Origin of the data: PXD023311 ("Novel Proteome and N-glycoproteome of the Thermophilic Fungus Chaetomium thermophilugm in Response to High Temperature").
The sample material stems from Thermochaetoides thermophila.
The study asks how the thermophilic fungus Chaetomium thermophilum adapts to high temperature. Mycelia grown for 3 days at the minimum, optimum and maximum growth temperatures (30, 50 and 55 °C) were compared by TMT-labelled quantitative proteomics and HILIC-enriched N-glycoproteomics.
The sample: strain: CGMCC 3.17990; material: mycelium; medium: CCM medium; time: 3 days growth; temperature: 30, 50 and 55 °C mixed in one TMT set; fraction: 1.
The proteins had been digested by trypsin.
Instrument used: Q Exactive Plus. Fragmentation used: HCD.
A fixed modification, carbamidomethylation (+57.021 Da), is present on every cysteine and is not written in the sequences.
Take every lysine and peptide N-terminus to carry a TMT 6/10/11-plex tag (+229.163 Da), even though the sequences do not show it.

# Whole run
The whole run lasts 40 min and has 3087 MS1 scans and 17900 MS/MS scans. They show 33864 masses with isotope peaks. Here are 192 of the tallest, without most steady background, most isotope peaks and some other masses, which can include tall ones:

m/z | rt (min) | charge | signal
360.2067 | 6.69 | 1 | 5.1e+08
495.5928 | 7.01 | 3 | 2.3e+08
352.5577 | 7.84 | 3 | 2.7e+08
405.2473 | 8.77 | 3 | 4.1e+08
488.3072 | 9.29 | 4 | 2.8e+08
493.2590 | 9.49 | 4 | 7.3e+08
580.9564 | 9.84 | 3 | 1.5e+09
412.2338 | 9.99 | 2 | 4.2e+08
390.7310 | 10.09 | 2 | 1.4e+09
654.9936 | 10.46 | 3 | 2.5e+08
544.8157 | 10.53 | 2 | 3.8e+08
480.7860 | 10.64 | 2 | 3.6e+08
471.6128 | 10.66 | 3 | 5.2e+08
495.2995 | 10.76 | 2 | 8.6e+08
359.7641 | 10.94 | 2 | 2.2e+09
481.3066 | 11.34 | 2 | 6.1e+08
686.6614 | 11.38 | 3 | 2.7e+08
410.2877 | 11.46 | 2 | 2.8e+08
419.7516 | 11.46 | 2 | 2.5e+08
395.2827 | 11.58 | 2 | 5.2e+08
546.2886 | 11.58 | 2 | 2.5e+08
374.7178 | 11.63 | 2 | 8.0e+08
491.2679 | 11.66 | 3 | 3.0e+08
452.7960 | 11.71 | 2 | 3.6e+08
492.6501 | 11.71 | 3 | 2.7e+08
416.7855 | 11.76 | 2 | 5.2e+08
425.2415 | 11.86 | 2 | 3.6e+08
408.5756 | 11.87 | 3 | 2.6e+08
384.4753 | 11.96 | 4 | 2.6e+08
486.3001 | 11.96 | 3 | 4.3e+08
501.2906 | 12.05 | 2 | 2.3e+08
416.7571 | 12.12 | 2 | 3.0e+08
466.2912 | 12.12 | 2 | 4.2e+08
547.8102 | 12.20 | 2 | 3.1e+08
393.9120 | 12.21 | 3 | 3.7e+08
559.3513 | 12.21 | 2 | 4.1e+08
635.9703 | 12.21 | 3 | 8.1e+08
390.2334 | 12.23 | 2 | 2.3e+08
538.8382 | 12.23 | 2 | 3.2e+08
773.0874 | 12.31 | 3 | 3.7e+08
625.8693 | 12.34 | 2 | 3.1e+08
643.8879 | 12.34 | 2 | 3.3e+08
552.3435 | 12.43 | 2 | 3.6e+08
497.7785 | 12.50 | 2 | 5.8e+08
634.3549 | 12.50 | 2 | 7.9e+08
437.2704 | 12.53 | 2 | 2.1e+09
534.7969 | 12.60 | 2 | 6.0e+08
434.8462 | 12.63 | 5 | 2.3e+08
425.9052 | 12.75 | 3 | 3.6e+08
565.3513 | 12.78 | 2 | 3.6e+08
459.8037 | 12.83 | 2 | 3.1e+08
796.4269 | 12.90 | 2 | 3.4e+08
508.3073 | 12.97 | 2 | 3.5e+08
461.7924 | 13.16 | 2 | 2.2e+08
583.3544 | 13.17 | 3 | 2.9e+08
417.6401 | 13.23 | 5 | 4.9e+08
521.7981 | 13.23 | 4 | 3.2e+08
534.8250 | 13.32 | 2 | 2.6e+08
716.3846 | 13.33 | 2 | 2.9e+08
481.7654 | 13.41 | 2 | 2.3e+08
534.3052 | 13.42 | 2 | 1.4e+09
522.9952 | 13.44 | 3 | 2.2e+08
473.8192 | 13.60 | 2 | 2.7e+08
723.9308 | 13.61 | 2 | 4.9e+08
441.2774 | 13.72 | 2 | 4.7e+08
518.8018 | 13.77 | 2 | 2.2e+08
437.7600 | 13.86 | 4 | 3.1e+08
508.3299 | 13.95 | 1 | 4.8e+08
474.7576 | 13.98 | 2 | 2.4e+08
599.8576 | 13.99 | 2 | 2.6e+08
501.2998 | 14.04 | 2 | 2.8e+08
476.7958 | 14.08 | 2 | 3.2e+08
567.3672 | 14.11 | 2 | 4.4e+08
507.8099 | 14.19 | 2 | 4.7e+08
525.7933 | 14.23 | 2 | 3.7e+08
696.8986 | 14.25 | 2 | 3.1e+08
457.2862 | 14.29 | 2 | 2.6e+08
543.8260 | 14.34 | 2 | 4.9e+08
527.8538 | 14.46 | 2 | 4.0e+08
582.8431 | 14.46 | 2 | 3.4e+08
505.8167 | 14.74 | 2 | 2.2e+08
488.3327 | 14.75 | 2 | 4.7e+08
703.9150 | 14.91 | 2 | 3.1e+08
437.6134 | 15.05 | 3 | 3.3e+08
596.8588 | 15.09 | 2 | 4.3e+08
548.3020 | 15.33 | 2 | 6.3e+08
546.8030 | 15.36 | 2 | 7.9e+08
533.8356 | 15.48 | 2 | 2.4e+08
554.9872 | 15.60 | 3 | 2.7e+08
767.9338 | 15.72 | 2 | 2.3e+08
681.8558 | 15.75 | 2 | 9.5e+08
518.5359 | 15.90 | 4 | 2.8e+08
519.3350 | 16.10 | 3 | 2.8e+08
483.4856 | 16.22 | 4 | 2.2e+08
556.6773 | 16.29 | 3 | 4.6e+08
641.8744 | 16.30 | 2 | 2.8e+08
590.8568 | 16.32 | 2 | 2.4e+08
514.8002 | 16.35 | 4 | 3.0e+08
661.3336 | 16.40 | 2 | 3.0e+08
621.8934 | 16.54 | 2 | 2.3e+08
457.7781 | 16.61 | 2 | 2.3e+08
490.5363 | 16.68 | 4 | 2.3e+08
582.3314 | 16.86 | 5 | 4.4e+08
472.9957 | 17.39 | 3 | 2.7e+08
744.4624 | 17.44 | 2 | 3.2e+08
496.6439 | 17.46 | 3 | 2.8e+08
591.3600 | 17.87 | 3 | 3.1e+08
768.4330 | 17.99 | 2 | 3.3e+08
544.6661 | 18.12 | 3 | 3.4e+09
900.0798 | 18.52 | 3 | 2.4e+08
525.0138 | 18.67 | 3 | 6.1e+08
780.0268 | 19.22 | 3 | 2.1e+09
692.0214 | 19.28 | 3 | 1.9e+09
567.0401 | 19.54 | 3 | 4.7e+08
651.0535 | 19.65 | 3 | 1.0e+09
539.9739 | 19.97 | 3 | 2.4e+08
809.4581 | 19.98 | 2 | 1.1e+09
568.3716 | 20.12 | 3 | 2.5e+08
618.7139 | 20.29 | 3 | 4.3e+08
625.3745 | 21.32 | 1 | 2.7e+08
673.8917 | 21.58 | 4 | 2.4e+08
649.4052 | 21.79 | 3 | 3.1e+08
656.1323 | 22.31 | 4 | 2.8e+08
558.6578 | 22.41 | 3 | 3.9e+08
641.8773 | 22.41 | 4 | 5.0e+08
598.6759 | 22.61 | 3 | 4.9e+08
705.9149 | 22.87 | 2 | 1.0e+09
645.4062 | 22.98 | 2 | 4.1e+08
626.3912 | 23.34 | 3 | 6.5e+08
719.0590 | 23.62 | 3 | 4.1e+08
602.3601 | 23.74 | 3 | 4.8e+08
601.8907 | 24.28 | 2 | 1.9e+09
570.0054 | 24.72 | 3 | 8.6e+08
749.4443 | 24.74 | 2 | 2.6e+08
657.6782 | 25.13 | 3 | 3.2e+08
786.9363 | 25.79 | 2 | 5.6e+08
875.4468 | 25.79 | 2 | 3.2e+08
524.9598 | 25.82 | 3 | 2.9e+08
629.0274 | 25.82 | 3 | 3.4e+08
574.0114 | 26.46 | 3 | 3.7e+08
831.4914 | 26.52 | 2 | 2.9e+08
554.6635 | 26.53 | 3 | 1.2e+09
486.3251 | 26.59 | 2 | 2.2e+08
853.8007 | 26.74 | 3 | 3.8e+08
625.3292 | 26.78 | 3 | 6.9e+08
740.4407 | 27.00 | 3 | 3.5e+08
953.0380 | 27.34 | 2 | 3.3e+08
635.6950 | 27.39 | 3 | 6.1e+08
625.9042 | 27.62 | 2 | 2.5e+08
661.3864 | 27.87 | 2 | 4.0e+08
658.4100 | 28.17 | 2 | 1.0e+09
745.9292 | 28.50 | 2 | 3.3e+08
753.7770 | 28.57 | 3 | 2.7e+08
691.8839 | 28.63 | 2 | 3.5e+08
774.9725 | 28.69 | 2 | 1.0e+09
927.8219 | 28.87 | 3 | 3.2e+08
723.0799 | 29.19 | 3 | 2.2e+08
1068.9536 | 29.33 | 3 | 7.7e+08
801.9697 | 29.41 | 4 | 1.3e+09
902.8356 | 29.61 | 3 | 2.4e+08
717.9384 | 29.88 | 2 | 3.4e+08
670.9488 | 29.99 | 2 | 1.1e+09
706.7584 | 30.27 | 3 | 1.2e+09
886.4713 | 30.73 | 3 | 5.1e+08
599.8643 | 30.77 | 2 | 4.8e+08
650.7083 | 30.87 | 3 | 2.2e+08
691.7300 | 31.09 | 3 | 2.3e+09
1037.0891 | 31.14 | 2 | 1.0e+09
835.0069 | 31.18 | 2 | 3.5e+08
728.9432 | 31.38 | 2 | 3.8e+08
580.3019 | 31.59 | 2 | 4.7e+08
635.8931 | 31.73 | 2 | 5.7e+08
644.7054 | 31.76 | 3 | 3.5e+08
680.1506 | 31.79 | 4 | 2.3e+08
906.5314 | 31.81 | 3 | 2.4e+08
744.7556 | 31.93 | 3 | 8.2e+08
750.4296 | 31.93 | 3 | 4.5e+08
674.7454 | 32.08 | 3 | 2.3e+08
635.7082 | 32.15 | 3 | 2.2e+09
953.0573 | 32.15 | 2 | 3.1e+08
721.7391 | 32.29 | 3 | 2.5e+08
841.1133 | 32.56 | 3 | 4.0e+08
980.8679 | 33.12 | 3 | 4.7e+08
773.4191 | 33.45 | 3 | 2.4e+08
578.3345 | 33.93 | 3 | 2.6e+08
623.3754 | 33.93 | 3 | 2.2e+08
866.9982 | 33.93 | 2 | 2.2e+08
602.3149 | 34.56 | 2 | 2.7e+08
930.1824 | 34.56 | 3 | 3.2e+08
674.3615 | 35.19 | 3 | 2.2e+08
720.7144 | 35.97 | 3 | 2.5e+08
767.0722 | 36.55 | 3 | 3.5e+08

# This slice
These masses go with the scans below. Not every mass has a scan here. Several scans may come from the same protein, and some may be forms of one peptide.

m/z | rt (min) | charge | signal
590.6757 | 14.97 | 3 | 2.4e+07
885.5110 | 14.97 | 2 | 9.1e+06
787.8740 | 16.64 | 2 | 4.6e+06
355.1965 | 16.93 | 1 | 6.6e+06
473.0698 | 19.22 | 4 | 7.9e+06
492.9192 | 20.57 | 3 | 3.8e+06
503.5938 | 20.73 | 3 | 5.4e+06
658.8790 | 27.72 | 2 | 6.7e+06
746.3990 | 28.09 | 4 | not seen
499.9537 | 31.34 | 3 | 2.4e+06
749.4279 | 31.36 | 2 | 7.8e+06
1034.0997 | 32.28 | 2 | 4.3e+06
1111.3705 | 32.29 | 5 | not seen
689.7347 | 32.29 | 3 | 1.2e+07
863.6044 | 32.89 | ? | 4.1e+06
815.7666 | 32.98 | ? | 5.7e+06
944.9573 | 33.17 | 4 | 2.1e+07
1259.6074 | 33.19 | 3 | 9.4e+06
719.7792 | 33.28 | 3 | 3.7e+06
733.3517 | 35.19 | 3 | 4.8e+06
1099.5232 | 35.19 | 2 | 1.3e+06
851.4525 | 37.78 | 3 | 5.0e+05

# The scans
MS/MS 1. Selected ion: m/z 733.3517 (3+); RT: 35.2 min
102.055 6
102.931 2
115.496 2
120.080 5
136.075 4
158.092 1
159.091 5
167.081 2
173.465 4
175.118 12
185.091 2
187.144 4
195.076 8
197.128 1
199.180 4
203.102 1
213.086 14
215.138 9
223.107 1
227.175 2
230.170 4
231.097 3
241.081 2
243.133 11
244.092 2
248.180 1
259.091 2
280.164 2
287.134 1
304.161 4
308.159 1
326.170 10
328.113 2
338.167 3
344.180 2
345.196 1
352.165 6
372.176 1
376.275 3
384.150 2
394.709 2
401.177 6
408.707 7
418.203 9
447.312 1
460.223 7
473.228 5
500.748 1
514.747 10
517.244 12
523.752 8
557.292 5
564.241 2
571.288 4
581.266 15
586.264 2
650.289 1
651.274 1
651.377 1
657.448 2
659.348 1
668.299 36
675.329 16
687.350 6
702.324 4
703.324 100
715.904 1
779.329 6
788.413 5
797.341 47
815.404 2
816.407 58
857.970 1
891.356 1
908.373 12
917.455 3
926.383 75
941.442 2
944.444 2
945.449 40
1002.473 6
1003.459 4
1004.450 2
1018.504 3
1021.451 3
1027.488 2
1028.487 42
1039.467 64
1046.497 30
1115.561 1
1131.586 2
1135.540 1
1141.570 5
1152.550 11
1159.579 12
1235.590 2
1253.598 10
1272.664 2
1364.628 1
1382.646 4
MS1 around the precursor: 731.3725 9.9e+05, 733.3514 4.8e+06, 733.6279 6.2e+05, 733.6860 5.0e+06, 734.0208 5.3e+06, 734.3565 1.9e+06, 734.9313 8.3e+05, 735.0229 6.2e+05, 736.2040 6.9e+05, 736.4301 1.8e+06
Interpretation: DN[Deamidated]GWIETLLEESYNER
Conf.: firm
From: Alternative oxidase (CTHT_0031430, G0S4L5, Chaetomium thermophilum)
What each peak is:
imm(E): 102.055
imm(Y): 136.075
y1-NH3: 158.092
imm(W): 159.091
y1: 175.118
int TL-CO: 187.144
int TL-H2O: 197.128
int LL-CO: 199.180
int ET-CO: 203.102
int ET-H2O: 213.086
int TL: 215.138
int LL: 227.175
cleaved tag: 230.170
int ET: 231.097
int EE-H2O: 241.081
int IE: 243.133
int NE: 244.092
int EE: 259.091
y2-NH3: 287.134
y2: 304.161
int IET-H2O: 326.170
int IET: 344.180
b1: 345.196
int LEE: 372.176
y3-NH3: 401.177
y3: 418.203
b2: 460.223
b3: 517.244
y4-NH3: 564.241
y4: 581.266
y5-H2O: 650.289
y5-NH3: 651.274
y5: 668.299
a4: 675.329
b4: 703.324
y6-H2O: 779.329
a5: 788.413
y6: 797.341
b5: 816.407
y7-H2O: 908.373
a6: 917.455
y7: 926.383
b6: 945.449
a7: 1018.504
y8-H2O: 1021.451
b7-H2O: 1028.487
y8: 1039.467
b7: 1046.497
a8: 1131.586
b8-H2O: 1141.570
y9: 1152.550
b8: 1159.579
y10-H2O: 1235.590
y10: 1253.598
b9: 1272.664
y11-H2O: 1364.628
y11: 1382.646

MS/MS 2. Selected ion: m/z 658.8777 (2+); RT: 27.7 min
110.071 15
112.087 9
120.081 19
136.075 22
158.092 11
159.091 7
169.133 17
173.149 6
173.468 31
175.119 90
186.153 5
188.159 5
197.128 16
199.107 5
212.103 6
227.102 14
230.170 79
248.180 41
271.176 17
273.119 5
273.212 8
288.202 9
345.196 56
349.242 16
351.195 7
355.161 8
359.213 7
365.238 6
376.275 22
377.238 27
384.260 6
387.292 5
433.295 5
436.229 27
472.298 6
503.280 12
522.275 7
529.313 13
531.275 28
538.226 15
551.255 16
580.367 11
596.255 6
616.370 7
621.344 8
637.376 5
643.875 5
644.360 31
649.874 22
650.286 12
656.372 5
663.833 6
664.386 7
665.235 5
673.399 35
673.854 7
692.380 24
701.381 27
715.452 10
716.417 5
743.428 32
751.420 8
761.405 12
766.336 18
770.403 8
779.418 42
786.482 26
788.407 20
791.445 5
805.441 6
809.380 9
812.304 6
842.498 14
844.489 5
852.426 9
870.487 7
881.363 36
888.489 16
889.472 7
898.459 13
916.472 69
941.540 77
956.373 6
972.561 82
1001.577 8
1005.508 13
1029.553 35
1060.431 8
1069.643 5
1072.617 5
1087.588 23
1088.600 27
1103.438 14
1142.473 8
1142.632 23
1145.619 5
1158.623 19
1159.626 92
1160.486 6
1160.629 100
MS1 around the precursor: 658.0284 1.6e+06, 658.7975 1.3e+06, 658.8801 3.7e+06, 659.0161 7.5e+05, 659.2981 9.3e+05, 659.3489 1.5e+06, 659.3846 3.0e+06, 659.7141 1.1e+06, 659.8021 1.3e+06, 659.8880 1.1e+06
Interpretation: DWIGSQILR
Conf.: firm
From: ABC1 atypical kinase-like domain-containing protein (CTHT_0067700, G0SGV4, Chaetomium thermophilum)
What each peak is:
imm(R-NH3): 112.087
y1-NH3: 158.092
imm(W): 159.091
y1: 175.119
cleaved tag: 230.170
y2-NH3: 271.176
int GSQ: 273.119
y2: 288.202
b1: 345.196
y3-NH3: 384.260
a2: 503.280
b2: 531.275
y5: 616.370
b3: 644.360
precursor-H2O^2: 649.874
y6-NH3: 656.372
y6: 673.399
b4: 701.381
b5-H2O: 770.403
y7: 786.482
b5: 788.407
b6-H2O: 898.459
b6: 916.472
y8: 972.561
b7: 1029.553
b8: 1142.632

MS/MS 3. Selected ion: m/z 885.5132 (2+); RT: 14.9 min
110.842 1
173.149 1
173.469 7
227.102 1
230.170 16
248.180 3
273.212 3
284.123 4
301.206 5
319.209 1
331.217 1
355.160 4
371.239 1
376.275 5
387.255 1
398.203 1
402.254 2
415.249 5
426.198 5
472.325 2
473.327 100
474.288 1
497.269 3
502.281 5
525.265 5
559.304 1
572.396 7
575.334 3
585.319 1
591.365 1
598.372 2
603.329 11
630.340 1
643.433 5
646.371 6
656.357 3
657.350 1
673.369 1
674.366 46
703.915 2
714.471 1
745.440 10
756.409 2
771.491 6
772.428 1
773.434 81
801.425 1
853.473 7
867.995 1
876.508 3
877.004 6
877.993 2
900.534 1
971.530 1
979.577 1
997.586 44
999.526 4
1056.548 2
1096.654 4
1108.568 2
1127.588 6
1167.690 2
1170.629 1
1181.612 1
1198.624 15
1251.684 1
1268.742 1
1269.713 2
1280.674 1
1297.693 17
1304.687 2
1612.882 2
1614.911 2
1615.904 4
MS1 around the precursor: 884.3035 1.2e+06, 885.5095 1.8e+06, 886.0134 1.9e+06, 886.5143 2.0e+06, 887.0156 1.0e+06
Interpretation: ANSTAVPEGAAVPK
Conf.: firm
From: glutamine--tRNA ligase (CTHT_0030930, G0S470, Chaetomium thermophilum)
What each peak is:
int PE: 227.102
cleaved tag: 230.170
a1: 273.212
int PEG: 284.123
b1: 301.206
int PEGA: 355.160
y1: 376.275
a2: 387.255
b2: 415.249
int PEGAA: 426.198
y2: 473.327
a3: 474.288
b3: 502.281
int PEGAAV: 525.265
y3: 572.396
a4: 575.334
b4-H2O: 585.319
b4: 603.329
y4: 643.433
a5: 646.371
b5-H2O: 656.357
b5: 674.366
y5: 714.471
a6: 745.440
b6-NH3: 756.409
y6: 771.491
b6: 773.434
precursor-H2O^2: 876.508
precursor-NH3^2: 877.004
y7: 900.534
a8: 971.530
y8-H2O: 979.577
y8: 997.586
b8: 999.526
b9: 1056.548
y9: 1096.654
b10: 1127.588
y10: 1167.690
a11: 1170.629
b11: 1198.624
y11: 1268.742
b12-NH3: 1280.674
b12: 1297.693

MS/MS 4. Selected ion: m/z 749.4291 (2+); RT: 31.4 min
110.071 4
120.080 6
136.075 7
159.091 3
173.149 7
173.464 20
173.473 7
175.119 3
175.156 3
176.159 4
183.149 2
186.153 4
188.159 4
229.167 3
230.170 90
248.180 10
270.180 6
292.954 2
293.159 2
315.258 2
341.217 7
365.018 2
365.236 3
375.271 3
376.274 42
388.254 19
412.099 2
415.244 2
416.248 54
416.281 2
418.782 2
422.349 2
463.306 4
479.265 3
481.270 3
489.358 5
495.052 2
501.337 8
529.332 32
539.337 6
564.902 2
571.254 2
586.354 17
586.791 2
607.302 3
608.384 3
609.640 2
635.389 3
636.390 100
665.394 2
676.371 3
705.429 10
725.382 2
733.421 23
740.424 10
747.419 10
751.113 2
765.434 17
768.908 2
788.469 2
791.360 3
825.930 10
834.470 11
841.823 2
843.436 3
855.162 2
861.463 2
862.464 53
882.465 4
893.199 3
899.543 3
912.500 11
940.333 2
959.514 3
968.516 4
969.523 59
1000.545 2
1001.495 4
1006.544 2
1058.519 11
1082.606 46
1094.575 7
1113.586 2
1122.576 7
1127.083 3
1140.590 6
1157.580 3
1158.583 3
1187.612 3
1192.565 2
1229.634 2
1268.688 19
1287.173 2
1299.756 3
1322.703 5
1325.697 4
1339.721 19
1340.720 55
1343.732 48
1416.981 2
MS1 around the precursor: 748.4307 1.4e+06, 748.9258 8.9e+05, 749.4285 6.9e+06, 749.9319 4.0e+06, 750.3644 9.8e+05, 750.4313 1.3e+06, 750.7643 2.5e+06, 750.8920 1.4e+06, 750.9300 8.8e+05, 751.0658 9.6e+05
Interpretation: WLGFEPYK
Conf.: firm
From: glutamine--tRNA ligase (CTHT_0030930, G0S470, Chaetomium thermophilum)
What each peak is:
imm(F): 120.080
imm(Y): 136.075
imm(W): 159.091
cleaved tag: 230.170
y1: 376.274
a1: 388.254
b1: 416.248
a2: 501.337
b2: 529.332
y2: 539.337
b3: 586.354
y3: 636.390
a4: 705.429
b4: 733.421
precursor-H2O^2: 740.424
y4-H2O: 747.419
y4: 765.434
a5: 834.470
b5: 862.464
y5: 912.500
b6: 959.514
y6: 969.523
y7: 1082.606
b7: 1122.576

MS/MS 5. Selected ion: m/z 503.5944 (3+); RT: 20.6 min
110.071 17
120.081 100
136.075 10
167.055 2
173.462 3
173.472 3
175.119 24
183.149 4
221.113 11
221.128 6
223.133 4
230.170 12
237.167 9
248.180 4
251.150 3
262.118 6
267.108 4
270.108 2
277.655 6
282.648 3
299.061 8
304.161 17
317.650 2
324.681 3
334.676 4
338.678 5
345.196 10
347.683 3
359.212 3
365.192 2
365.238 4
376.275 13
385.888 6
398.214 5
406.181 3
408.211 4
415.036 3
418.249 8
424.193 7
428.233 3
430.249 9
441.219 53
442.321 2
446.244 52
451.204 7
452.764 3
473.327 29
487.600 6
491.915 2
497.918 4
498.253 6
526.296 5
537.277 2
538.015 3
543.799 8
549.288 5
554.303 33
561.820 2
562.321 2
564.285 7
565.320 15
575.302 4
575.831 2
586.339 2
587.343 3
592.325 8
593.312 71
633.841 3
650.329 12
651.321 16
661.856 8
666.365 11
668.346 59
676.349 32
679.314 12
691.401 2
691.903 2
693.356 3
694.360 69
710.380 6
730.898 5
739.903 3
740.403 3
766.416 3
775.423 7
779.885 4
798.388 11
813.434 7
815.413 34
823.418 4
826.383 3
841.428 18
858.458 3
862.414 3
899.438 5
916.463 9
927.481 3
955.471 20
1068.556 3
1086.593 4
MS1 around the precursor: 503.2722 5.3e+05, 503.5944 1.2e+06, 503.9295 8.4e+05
Interpretation: DTFTFNLHER
Conf.: firm
From: Uncharacterized protein (CTHT_0023390, G0S4S8, Chaetomium thermophilum)
What each peak is:
imm(H): 110.071
imm(F): 120.081
y1: 175.119
y3^2: 221.113
cleaved tag: 230.170
int LH: 251.150
int FN: 262.118
int HE: 267.108
y4^2: 277.655
y2: 304.161
y5^2: 334.676
b1: 345.196
int NLH: 365.192
y6^2: 408.211
a2: 418.249
y3-NH3: 424.193
b2-H2O: 428.233
y3: 441.219
b2: 446.244
precursor-NH3^3: 497.918
precursor-NH3^3 isotope: 498.253
y4-NH3: 537.277
y4: 554.303
a3: 565.320
b3-H2O: 575.302
b3: 593.312
y5-H2O: 650.329
y5-NH3: 651.321
a4: 666.365
y5: 668.346
b4-H2O: 676.349
b4: 694.360
y6-NH3: 798.388
a5: 813.434
y6: 815.413
b5-H2O: 823.418
b5: 841.428
y7-NH3: 899.438
y7: 916.463
a6: 927.481
b6: 955.471
b7: 1068.556

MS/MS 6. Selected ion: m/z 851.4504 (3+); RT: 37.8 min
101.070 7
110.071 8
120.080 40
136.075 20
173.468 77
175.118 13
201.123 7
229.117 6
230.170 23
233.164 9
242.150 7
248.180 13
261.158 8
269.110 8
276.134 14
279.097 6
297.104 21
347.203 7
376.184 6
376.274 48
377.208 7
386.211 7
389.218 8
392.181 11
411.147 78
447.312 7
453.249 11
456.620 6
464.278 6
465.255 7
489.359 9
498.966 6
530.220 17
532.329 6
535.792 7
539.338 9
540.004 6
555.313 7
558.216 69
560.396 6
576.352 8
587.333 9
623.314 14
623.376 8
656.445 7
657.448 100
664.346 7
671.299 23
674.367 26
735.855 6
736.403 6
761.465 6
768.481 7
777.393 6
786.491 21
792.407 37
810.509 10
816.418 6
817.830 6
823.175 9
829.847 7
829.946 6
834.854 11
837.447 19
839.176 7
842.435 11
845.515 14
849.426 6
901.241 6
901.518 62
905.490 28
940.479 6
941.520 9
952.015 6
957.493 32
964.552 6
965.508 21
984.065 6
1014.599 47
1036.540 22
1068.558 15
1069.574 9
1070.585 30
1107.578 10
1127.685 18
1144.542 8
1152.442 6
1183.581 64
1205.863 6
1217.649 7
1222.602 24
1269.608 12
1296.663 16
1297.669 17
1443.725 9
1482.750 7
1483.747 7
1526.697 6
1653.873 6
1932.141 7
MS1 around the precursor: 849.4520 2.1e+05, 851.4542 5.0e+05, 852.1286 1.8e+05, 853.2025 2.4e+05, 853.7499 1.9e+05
Interpretation: QTQSPWLFLDAAQTIFETAR
Conf.: firm
From: ERCC4 domain-containing protein (CTHT_0012560, G0S171, Chaetomium thermophilum)
What each peak is:
imm(Q): 101.070
imm(F): 120.080
y1: 175.118
cleaved tag: 230.170
y3: 347.203
b3: 587.333
y5: 623.314
b4: 674.367
y6: 736.403
y7: 837.447
b6-NH3: 940.479
b6: 957.493
y8: 965.508
y9: 1036.540
b7: 1070.585
y10: 1107.578
b8: 1217.649
y11: 1222.602
y13: 1482.750
y13 isotope: 1483.747

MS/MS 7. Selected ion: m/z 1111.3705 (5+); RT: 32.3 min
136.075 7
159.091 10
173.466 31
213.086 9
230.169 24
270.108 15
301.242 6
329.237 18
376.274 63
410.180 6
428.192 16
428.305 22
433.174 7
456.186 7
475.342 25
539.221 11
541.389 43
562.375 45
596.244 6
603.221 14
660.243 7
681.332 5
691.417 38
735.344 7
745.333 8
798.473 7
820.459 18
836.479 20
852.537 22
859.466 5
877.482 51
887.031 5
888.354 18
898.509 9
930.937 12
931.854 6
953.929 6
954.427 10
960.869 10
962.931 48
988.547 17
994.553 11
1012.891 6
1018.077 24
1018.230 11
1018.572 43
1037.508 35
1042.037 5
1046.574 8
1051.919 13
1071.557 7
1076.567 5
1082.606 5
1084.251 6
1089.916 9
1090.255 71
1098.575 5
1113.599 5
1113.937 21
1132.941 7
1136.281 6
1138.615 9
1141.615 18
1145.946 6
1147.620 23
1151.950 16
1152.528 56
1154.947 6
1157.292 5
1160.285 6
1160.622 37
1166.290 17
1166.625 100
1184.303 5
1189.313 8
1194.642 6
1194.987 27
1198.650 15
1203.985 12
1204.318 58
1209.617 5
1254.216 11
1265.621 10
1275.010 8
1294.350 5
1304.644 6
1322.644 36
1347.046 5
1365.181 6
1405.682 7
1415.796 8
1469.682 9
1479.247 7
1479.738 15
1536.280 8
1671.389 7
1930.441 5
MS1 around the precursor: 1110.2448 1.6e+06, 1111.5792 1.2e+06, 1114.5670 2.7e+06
Interpretation: no confident match

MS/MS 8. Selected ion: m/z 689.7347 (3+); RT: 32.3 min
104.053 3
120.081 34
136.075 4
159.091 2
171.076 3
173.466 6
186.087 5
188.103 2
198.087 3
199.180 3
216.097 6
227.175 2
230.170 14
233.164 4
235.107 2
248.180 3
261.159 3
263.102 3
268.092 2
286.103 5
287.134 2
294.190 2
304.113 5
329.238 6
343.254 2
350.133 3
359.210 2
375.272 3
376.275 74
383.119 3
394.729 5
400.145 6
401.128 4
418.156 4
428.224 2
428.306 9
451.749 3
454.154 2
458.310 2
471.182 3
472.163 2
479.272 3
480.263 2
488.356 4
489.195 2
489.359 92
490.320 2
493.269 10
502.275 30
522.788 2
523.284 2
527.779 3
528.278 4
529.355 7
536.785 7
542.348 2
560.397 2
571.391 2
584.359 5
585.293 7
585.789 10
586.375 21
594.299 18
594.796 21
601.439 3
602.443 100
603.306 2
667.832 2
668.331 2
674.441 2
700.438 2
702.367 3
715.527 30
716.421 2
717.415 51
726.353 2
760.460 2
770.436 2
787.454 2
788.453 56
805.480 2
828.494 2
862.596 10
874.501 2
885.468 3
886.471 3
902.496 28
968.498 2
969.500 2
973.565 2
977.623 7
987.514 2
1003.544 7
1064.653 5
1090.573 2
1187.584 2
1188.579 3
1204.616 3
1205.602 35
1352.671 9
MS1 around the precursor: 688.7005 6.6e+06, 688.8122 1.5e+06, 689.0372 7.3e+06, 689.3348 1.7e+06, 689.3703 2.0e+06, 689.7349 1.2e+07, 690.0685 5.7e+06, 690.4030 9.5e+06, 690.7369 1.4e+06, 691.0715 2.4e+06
Interpretation: VVTGMANTSDFIILK
Conf.: firm
From: DNA-directed RNA polymerase RBP11-like dimerisation domain-containing protein (CTHT_0061440, G0SFB3, Chaetomium thermophilum)
What each peak is:
imm(M): 104.053
imm(F): 120.081
int AN: 186.087
int NT-CO: 188.103
int NT-H2O: 198.087
int II-CO: 199.180
int NT: 216.097
int II: 227.175
cleaved tag: 230.170
int FI-CO: 233.164
int DF-CO: 235.107
int FI: 261.159
int DF: 263.102
int TSD-H2O: 286.103
int ANT: 287.134
int TSD: 304.113
b1: 329.238
int SDF: 350.133
y1: 376.275
int NTSD: 418.156
b2: 428.306
y2: 489.359
b3: 529.355
b4: 586.375
y3: 602.443
y4: 715.527
b5: 717.415
a6: 760.460
b6-H2O: 770.436
b6: 788.453
y5: 862.596
a7: 874.501
b7-NH3: 885.468
b7-NH3 isotope: 886.471
b7: 902.496
y6: 977.623
b8: 1003.544
y7: 1064.653
b9: 1090.573
b10-H2O: 1187.584
b10-NH3: 1188.579
b10: 1205.602
b11: 1352.671

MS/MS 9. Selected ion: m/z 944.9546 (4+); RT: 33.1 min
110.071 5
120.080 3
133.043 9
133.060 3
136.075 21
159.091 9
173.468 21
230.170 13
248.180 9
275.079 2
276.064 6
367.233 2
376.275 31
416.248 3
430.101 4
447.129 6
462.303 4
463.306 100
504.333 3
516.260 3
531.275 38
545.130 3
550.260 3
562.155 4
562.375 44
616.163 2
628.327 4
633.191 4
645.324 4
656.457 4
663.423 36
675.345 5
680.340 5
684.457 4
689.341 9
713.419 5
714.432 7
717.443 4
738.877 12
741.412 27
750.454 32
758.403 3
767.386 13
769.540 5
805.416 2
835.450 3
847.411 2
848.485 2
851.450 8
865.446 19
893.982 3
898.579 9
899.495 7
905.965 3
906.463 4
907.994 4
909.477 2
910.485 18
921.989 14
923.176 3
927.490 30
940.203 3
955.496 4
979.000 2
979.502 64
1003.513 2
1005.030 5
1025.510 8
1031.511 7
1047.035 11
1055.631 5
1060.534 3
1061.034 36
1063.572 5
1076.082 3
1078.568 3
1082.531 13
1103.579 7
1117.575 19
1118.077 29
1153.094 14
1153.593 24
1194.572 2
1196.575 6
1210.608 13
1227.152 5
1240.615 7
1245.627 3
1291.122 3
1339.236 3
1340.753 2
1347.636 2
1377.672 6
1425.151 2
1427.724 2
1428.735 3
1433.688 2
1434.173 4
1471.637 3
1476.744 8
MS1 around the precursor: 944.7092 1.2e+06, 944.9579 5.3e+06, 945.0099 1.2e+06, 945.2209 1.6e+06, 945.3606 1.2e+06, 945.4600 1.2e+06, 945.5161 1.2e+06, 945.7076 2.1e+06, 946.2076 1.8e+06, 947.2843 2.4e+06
Interpretation: WDPIWPESHVGPVIDYLADCNGDCSTVSK via the M+1 peak
Conf.: good
Not ruled out: WDPIWPESHVGPVIDYLADCN[Deamidated]GDCSTVSK (speculative)
From: lytic cellulose monooxygenase (C4-dehydrogenating) (CTHT_0025030, G0S5P8, Chaetomium thermophilum)
What each peak is, taking the likeliest candidate:
imm(H): 110.071
imm(C(cam)): 133.043
imm(Y): 136.075
imm(W): 159.091
cleaved tag: 230.170
int CN: 275.079
int DC: 276.064
int GPVI: 367.233
y1: 376.275
b1: 416.248
int DCNG: 447.129
y2: 463.306
b2: 531.275
int PESHV: 550.260
y3: 562.375
b3: 628.327
y4: 663.423
b9-H2O^2: 680.340
b9^2: 689.341
a4: 713.419
b10^2: 738.877
b4: 741.412
y5: 750.454
b11^2: 767.386
b13^2: 865.446
a5: 899.495
b5-H2O: 909.477
y6: 910.485
b14^2: 921.989
b5: 927.490
precursor-H2O^4: 940.203
b15^2: 979.502
y7: 1025.510
b16^2: 1061.034
y8: 1082.531
b17^2: 1117.575
b17^2 isotope: 1118.077
b18^2: 1153.094
b7: 1153.593
y9: 1196.575
b19^2: 1210.608
b8: 1240.615
b21^2: 1347.636
b9: 1377.672
y11: 1471.637
b10: 1476.744

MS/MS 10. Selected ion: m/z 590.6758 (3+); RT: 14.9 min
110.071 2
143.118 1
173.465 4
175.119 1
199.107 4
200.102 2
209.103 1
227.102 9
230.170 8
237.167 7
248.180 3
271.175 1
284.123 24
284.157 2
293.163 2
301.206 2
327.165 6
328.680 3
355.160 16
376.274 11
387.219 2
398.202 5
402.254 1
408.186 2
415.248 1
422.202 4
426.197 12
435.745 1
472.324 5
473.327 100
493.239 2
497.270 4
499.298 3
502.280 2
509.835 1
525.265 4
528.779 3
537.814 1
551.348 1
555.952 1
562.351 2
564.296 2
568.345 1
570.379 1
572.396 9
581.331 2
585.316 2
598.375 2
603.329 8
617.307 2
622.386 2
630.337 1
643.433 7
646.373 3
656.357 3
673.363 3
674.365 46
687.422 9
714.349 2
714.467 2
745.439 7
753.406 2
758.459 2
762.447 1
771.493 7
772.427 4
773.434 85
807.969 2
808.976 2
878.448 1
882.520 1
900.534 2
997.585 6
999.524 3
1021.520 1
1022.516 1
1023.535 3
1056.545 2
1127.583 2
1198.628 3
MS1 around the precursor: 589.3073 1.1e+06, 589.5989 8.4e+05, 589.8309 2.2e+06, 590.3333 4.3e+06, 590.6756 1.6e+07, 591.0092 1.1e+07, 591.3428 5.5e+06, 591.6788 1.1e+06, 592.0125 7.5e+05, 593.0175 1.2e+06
The same neutral mass as scan 3, at another charge and at about the same time. Recurring here: scan 3's y1, y2, y3, y4, y5, y6, y7 and y8.
Interpretation: ANSTAVPEGAAVPK
Conf.: firm
From: glutamine--tRNA ligase (CTHT_0030930, G0S470, Chaetomium thermophilum)
What each peak is:
int PE-CO: 199.107
int GAA: 200.102
int PE: 227.102
cleaved tag: 230.170
y2^2: 237.167
int PEG: 284.123
b1: 301.206
int PEGA: 355.160
y1: 376.274
b2: 415.248
int PEGAA: 426.197
y2: 473.327
y8^2: 499.298
b3: 502.280
int PEGAAV: 525.265
y3: 572.396
b4-H2O: 585.316
b4: 603.329
y4: 643.433
a5: 646.373
b5-H2O: 656.357
b5: 674.365
y5: 714.467
a6: 745.439
y6: 771.493
b6: 773.434
y7-H2O: 882.520
y7: 900.534
y8: 997.585
b8: 999.524
b9: 1056.545
b10: 1127.583
b11: 1198.628

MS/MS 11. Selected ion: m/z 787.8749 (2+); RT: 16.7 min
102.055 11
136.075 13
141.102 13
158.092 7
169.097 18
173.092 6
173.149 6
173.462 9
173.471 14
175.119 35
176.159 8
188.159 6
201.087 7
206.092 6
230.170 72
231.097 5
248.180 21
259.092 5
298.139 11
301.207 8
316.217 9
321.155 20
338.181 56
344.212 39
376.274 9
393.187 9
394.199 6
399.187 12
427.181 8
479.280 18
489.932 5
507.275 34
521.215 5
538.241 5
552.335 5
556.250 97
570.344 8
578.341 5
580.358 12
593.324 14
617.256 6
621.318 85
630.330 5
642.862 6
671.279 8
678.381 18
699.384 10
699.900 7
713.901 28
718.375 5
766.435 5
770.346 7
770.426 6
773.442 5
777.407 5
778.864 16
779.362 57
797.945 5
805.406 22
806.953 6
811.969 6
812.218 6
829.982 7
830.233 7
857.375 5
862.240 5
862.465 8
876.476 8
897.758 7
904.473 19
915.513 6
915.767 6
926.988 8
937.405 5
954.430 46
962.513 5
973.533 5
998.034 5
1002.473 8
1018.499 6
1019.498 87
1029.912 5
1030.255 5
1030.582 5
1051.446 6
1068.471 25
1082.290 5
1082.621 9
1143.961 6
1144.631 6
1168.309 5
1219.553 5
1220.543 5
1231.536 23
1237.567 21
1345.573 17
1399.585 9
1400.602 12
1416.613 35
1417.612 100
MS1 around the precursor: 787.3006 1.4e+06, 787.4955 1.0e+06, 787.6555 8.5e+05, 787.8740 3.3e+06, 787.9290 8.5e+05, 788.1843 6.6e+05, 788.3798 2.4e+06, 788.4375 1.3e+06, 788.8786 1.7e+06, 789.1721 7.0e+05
Interpretation: NYNPSVDW[Dioxidation]YR
Conf.: good
From: lytic cellulose monooxygenase (C4-dehydrogenating) (CTHT_0025030, G0S5P8, Chaetomium thermophilum)
What each peak is:
imm(Y): 136.075
y1-NH3: 158.092
y1: 175.119
cleaved tag: 230.170
a1: 316.217
y2-NH3: 321.155
y2: 338.181
b1: 344.212
int PSVD: 399.187
a2: 479.280
b2: 507.275
y3-H2O: 538.241
y3: 556.250
a3: 593.324
int PSVDW[Dioxidation]: 617.256
b3: 621.318
y4: 671.279
b4: 718.375
y5: 770.346
a5: 777.407
precursor-H2O^2: 778.864
precursor-NH3^2: 779.362
b5: 805.406
y6: 857.375
a6: 876.476
b6: 904.473
y7-NH3: 937.405
y7: 954.430
b7-NH3: 1002.473
b7: 1019.498
y8-NH3: 1051.446
y8: 1068.471
b8-H2O: 1219.553
b8-NH3: 1220.543
y9: 1231.536
b8: 1237.567

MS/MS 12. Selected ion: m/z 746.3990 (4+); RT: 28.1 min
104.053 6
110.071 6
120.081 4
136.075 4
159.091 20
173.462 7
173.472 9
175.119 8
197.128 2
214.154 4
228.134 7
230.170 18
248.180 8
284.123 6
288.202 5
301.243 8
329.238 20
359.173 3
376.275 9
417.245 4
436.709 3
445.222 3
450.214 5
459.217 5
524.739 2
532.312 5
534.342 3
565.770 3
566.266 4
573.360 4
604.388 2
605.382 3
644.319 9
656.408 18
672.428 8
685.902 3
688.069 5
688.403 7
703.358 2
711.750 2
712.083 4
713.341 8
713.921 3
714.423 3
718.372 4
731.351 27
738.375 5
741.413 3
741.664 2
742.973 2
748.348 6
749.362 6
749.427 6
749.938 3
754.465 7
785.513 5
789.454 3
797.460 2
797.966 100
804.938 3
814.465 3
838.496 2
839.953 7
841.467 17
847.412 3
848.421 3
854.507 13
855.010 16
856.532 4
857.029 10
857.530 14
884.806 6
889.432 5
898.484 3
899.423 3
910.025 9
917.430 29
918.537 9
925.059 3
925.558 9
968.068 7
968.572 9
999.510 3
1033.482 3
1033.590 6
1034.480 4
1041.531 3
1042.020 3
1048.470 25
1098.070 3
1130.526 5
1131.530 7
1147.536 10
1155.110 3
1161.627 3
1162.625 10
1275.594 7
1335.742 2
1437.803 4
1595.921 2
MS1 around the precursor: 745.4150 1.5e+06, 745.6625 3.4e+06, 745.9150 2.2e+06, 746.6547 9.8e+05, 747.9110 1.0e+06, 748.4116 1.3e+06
Interpretation: ENGNSWMVQIPADLKPGHYVLR
Conf.: good
From: lytic cellulose monooxygenase (C4-dehydrogenating) (CTHT_0025030, G0S5P8, Chaetomium thermophilum)
What each peak is:
imm(M): 104.053
imm(H): 110.071
imm(Y): 136.075
imm(W): 159.091
y1: 175.119
int VQ: 228.134
cleaved tag: 230.170
int PAD: 284.123
y2: 288.202
int MVQ: 359.173
y12^3: 532.312
b4: 644.319
y9^2: 656.408
a5: 703.358
b5-H2O: 713.341
y10^2: 713.921
y10^2 isotope: 714.423
b5: 731.351
int PADLK: 754.465
y12-NH3^2: 789.454
y12^2: 797.966
y7: 841.467
y13^2: 854.507
y13^2 isotope: 855.010
a6: 889.432
b6-H2O: 899.423
y14-NH3^2: 910.025
b6: 917.430
y14^2: 918.537
y15^2: 968.068
y15^2 isotope: 968.572
y16^2: 1033.590
b7: 1048.470
b8: 1147.536
y18-NH3^2: 1161.627
b9: 1275.594

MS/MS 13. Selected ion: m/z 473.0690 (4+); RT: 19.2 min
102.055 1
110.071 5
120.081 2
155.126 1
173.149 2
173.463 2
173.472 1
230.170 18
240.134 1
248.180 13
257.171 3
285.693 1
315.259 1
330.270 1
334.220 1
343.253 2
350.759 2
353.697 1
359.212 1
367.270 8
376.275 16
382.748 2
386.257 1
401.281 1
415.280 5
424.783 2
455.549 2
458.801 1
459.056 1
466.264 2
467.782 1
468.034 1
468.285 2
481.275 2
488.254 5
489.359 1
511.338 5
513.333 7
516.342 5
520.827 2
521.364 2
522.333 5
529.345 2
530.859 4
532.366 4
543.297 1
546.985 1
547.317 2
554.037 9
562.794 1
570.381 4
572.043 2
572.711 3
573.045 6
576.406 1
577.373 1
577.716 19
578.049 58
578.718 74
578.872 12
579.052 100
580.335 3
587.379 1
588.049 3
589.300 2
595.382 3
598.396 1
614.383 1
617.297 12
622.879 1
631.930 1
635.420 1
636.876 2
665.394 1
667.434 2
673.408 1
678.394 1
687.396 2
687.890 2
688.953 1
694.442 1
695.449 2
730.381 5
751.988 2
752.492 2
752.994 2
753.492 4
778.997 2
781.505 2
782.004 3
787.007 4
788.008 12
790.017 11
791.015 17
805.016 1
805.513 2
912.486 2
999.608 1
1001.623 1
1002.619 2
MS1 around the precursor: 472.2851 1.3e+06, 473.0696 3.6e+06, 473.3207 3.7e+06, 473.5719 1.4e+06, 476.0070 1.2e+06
Interpretation: LKELVDKK
Conf.: fair
From: glutamine--tRNA ligase (CTHT_0030930, G0S470, Chaetomium thermophilum), if the peptide is right
What each peak is:
imm(E): 102.055
cleaved tag: 230.170
a1: 315.259
b1: 343.253
b2^2: 350.759
y2^2: 367.270
y1: 376.275
b3^2: 415.280
y3^2: 424.783
y7^3: 516.342
y5^2: 530.859
b6^2: 578.872
y6^2: 595.382

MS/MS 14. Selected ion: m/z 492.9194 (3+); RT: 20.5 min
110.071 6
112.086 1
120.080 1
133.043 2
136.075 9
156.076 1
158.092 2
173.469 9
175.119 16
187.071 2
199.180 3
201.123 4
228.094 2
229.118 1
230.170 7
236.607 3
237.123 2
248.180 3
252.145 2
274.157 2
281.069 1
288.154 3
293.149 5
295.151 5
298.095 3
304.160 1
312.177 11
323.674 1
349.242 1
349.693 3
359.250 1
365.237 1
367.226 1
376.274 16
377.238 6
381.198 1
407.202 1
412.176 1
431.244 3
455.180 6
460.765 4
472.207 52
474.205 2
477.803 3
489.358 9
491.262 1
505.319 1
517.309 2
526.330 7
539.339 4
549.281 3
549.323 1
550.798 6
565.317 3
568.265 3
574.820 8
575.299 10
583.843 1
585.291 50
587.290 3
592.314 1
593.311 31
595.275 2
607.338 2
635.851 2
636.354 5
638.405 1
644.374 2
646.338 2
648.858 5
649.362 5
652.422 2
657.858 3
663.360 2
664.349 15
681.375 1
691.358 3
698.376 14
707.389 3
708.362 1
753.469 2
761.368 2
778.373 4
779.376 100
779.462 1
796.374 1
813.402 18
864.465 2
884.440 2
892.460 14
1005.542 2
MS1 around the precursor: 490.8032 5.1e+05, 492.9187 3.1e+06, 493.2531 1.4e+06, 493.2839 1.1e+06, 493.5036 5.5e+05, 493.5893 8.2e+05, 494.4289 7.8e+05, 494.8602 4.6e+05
Interpretation: FN[Deamidated]TADIICHR
Conf.: good
From: lytic cellulose monooxygenase (C4-dehydrogenating) (CTHT_0025030, G0S5P8, Chaetomium thermophilum)
What each peak is:
imm(H): 110.071
imm(R-NH3): 112.086
imm(F): 120.080
imm(C(cam)): 133.043
y1-NH3: 158.092
y1: 175.119
int AD: 187.071
int DI-CO: 201.123
y3-NH3^2: 228.094
int DI: 229.118
cleaved tag: 230.170
y3^2: 236.607
y4^2: 293.149
y2-NH3: 295.151
int CH: 298.095
y2: 312.177
a1: 349.242
y5^2: 349.693
b1: 377.238
y6^2: 407.202
y3-NH3: 455.180
y3: 472.207
a3: 565.317
y4-NH3: 568.265
b3-H2O: 575.299
y4: 585.291
b3: 593.311
a4: 636.354
b4-H2O: 646.338
b4: 664.349
y5: 698.376
b5-H2O: 761.368
b5: 779.376
y6-NH3: 796.374
y6: 813.402
a6: 864.465
y7: 884.440
b6: 892.460
b7: 1005.542

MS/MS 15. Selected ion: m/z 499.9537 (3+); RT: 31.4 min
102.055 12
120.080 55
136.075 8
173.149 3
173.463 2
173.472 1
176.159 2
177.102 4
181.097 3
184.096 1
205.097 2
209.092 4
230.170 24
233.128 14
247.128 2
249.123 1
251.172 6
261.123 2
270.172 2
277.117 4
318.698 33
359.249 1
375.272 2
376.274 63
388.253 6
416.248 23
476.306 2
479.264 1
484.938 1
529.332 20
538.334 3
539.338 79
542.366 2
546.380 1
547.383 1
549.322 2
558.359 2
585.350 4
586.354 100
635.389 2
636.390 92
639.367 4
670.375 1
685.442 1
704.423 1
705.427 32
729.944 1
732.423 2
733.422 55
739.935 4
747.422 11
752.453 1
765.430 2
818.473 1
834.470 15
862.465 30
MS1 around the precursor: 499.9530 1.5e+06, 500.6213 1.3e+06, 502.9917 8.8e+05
The same neutral mass as scan 4, in a different charge state and at about the same time. The peaks in common include scan 4's b2, b3, b4, b5, y1, y2, y3 and y4.
Interpretation: WLGFEPYK
Conf.: firm
From: glutamine--tRNA ligase (CTHT_0030930, G0S470, Chaetomium thermophilum)
What each peak is:
imm(E): 102.055
imm(F): 120.080
imm(Y): 136.075
int GF-CO: 177.102
int GF: 205.097
cleaved tag: 230.170
int PY-CO: 233.128
int FE-CO: 249.123
int PY: 261.123
y2^2: 270.172
int FE: 277.117
y3^2: 318.698
y1-NH3: 359.249
y1: 376.274
a1: 388.253
b1: 416.248
b2: 529.332
y2: 539.338
a3: 558.359
b3: 586.354
y3: 636.390
a4: 705.427
b4: 733.422
y4-H2O: 747.422
y4: 765.430
a5: 834.470
b5: 862.465

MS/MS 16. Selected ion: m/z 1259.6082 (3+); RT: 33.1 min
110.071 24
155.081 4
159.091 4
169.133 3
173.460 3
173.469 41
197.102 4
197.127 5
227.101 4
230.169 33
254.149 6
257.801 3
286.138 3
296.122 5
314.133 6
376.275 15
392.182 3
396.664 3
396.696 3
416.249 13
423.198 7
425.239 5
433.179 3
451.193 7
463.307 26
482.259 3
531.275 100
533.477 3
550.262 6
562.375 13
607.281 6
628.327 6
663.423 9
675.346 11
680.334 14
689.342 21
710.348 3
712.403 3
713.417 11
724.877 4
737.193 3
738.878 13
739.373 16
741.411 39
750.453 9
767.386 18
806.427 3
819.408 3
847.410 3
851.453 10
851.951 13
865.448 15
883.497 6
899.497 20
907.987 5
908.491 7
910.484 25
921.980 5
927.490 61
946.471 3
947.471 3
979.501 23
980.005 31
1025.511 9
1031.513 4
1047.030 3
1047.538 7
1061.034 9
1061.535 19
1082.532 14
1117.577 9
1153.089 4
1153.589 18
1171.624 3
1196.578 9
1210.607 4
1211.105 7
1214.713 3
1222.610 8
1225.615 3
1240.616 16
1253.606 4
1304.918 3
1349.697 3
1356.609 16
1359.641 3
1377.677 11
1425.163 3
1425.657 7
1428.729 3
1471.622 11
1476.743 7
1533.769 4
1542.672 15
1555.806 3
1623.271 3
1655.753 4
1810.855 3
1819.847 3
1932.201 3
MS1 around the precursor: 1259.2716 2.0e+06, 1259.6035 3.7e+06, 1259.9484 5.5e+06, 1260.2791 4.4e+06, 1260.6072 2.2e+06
Interpretation: WDPIWPESHVGPVIDYLADCNGDCSTVSK via the M+1 peak
Conf.: firm
From: lytic cellulose monooxygenase (C4-dehydrogenating) (CTHT_0025030, G0S5P8, Chaetomium thermophilum)
What each peak is:
imm(H): 110.071
int GP: 155.081
imm(W): 159.091
int PV-CO: 169.133
int PV: 197.127
int PE: 227.101
cleaved tag: 230.169
int VGP: 254.149
int PES-H2O: 296.122
int PES: 314.133
y1: 376.275
int IDY: 392.182
b1: 416.249
int PVID: 425.239
int PESH: 451.193
y2: 463.307
b2: 531.275
int PESHV: 550.262
y3: 562.375
int PESHVG: 607.281
b3: 628.327
y4: 663.423
b9-H2O^2: 680.334
b9^2: 689.342
int PIWPES: 710.348
a4: 713.417
b10^2: 738.878
b4: 741.411
y5: 750.453
b11^2: 767.386
b13^2: 865.448
a5: 899.497
y6: 910.484
b14^2: 921.980
b5: 927.490
b15^2: 979.501
b15^2 isotope: 980.005
y7: 1025.511
b16^2: 1061.034
b16^2 isotope: 1061.535
y8: 1082.532
b17^2: 1117.577
b18^2: 1153.089
b7: 1153.589
y9: 1196.578
b19^2: 1210.607
b19^2 isotope: 1211.105
b8-H2O: 1222.610
b8: 1240.616
precursor-NH3^3: 1253.606
y10: 1356.609
b9: 1377.677
y24^2: 1425.163
y24^2 isotope: 1425.657
y11: 1471.622
b10: 1476.743
b11: 1533.769
y12: 1542.672
y27^2: 1623.271
y13: 1655.753

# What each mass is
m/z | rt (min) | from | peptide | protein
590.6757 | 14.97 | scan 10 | ANSTAVPEGAAVPK | glutamine--tRNA ligase (G0S470)
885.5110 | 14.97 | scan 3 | ANSTAVPEGAAVPK | glutamine--tRNA ligase (G0S470)
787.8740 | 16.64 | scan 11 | NYNPSVDW[Dioxidation]YR | lytic cellulose monooxygenase (C4-dehydrogenating) (G0S5P8)
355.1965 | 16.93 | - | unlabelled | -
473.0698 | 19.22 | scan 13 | LKELVDKK (uncertain) | glutamine--tRNA ligase (G0S470), if the peptide is right
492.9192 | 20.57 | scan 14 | FN[Deamidated]TADIICHR | lytic cellulose monooxygenase (C4-dehydrogenating) (G0S5P8)
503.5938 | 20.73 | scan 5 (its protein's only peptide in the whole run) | DTFTFNLHER | Uncharacterized protein (G0S4S8) (rests on one peptide)
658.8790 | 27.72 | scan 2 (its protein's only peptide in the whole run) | DWIGSQILR | ABC1 atypical kinase-like domain-containing protein (G0SGV4) (rests on one peptide)
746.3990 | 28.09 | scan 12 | ENGNSWMVQIPADLKPGHYVLR | lytic cellulose monooxygenase (C4-dehydrogenating) (G0S5P8)
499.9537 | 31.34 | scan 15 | WLGFEPYK | glutamine--tRNA ligase (G0S470)
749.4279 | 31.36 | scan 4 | WLGFEPYK | glutamine--tRNA ligase (G0S470)
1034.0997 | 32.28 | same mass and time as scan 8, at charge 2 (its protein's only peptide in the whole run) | VVTGMANTSDFIILK | DNA-directed RNA polymerase RBP11-like dimerisation domain-containing protein (G0SFB3) (rests on one peptide)
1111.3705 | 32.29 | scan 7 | unlabelled | -
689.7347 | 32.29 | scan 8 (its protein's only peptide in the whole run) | VVTGMANTSDFIILK | DNA-directed RNA polymerase RBP11-like dimerisation domain-containing protein (G0SFB3) (rests on one peptide)
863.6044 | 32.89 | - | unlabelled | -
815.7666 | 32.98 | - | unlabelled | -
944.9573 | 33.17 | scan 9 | WDPIWPESHVGPVIDYLADCNGDCSTVSK via the M+1 peak | lytic cellulose monooxygenase (C4-dehydrogenating) (G0S5P8)
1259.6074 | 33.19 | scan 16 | WDPIWPESHVGPVIDYLADCNGDCSTVSK via the M+1 peak | lytic cellulose monooxygenase (C4-dehydrogenating) (G0S5P8)
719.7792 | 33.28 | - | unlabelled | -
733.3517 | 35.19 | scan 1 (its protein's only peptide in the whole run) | DN[Deamidated]GWIETLLEESYNER | Alternative oxidase (G0S4L5) (rests on one peptide)
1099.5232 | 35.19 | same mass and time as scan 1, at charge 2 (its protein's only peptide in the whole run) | DN[Deamidated]GWIETLLEESYNER | Alternative oxidase (G0S4L5) (rests on one peptide)
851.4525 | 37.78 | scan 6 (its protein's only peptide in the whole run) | QTQSPWLFLDAAQTIFETAR | ERCC4 domain-containing protein (G0S171) (rests on one peptide)

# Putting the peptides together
- Scans 3, 4, 10 and 15: 2 peptides of glutamine--tRNA ligase (CTHT_0030930, G0S470, Chaetomium thermophilum). These scans cover residues 66-79 and 173-180 of its 655 residues. Scan 13 may belong here too.
- Scans 9, 11, 12, 14 and 16: 4 peptides of lytic cellulose monooxygenase (C4-dehydrogenating) (CTHT_0025030, G0S5P8, Chaetomium thermophilum). These scans cover residues 37-46, 71-80, 101-129 and 156-177 of its 346 residues.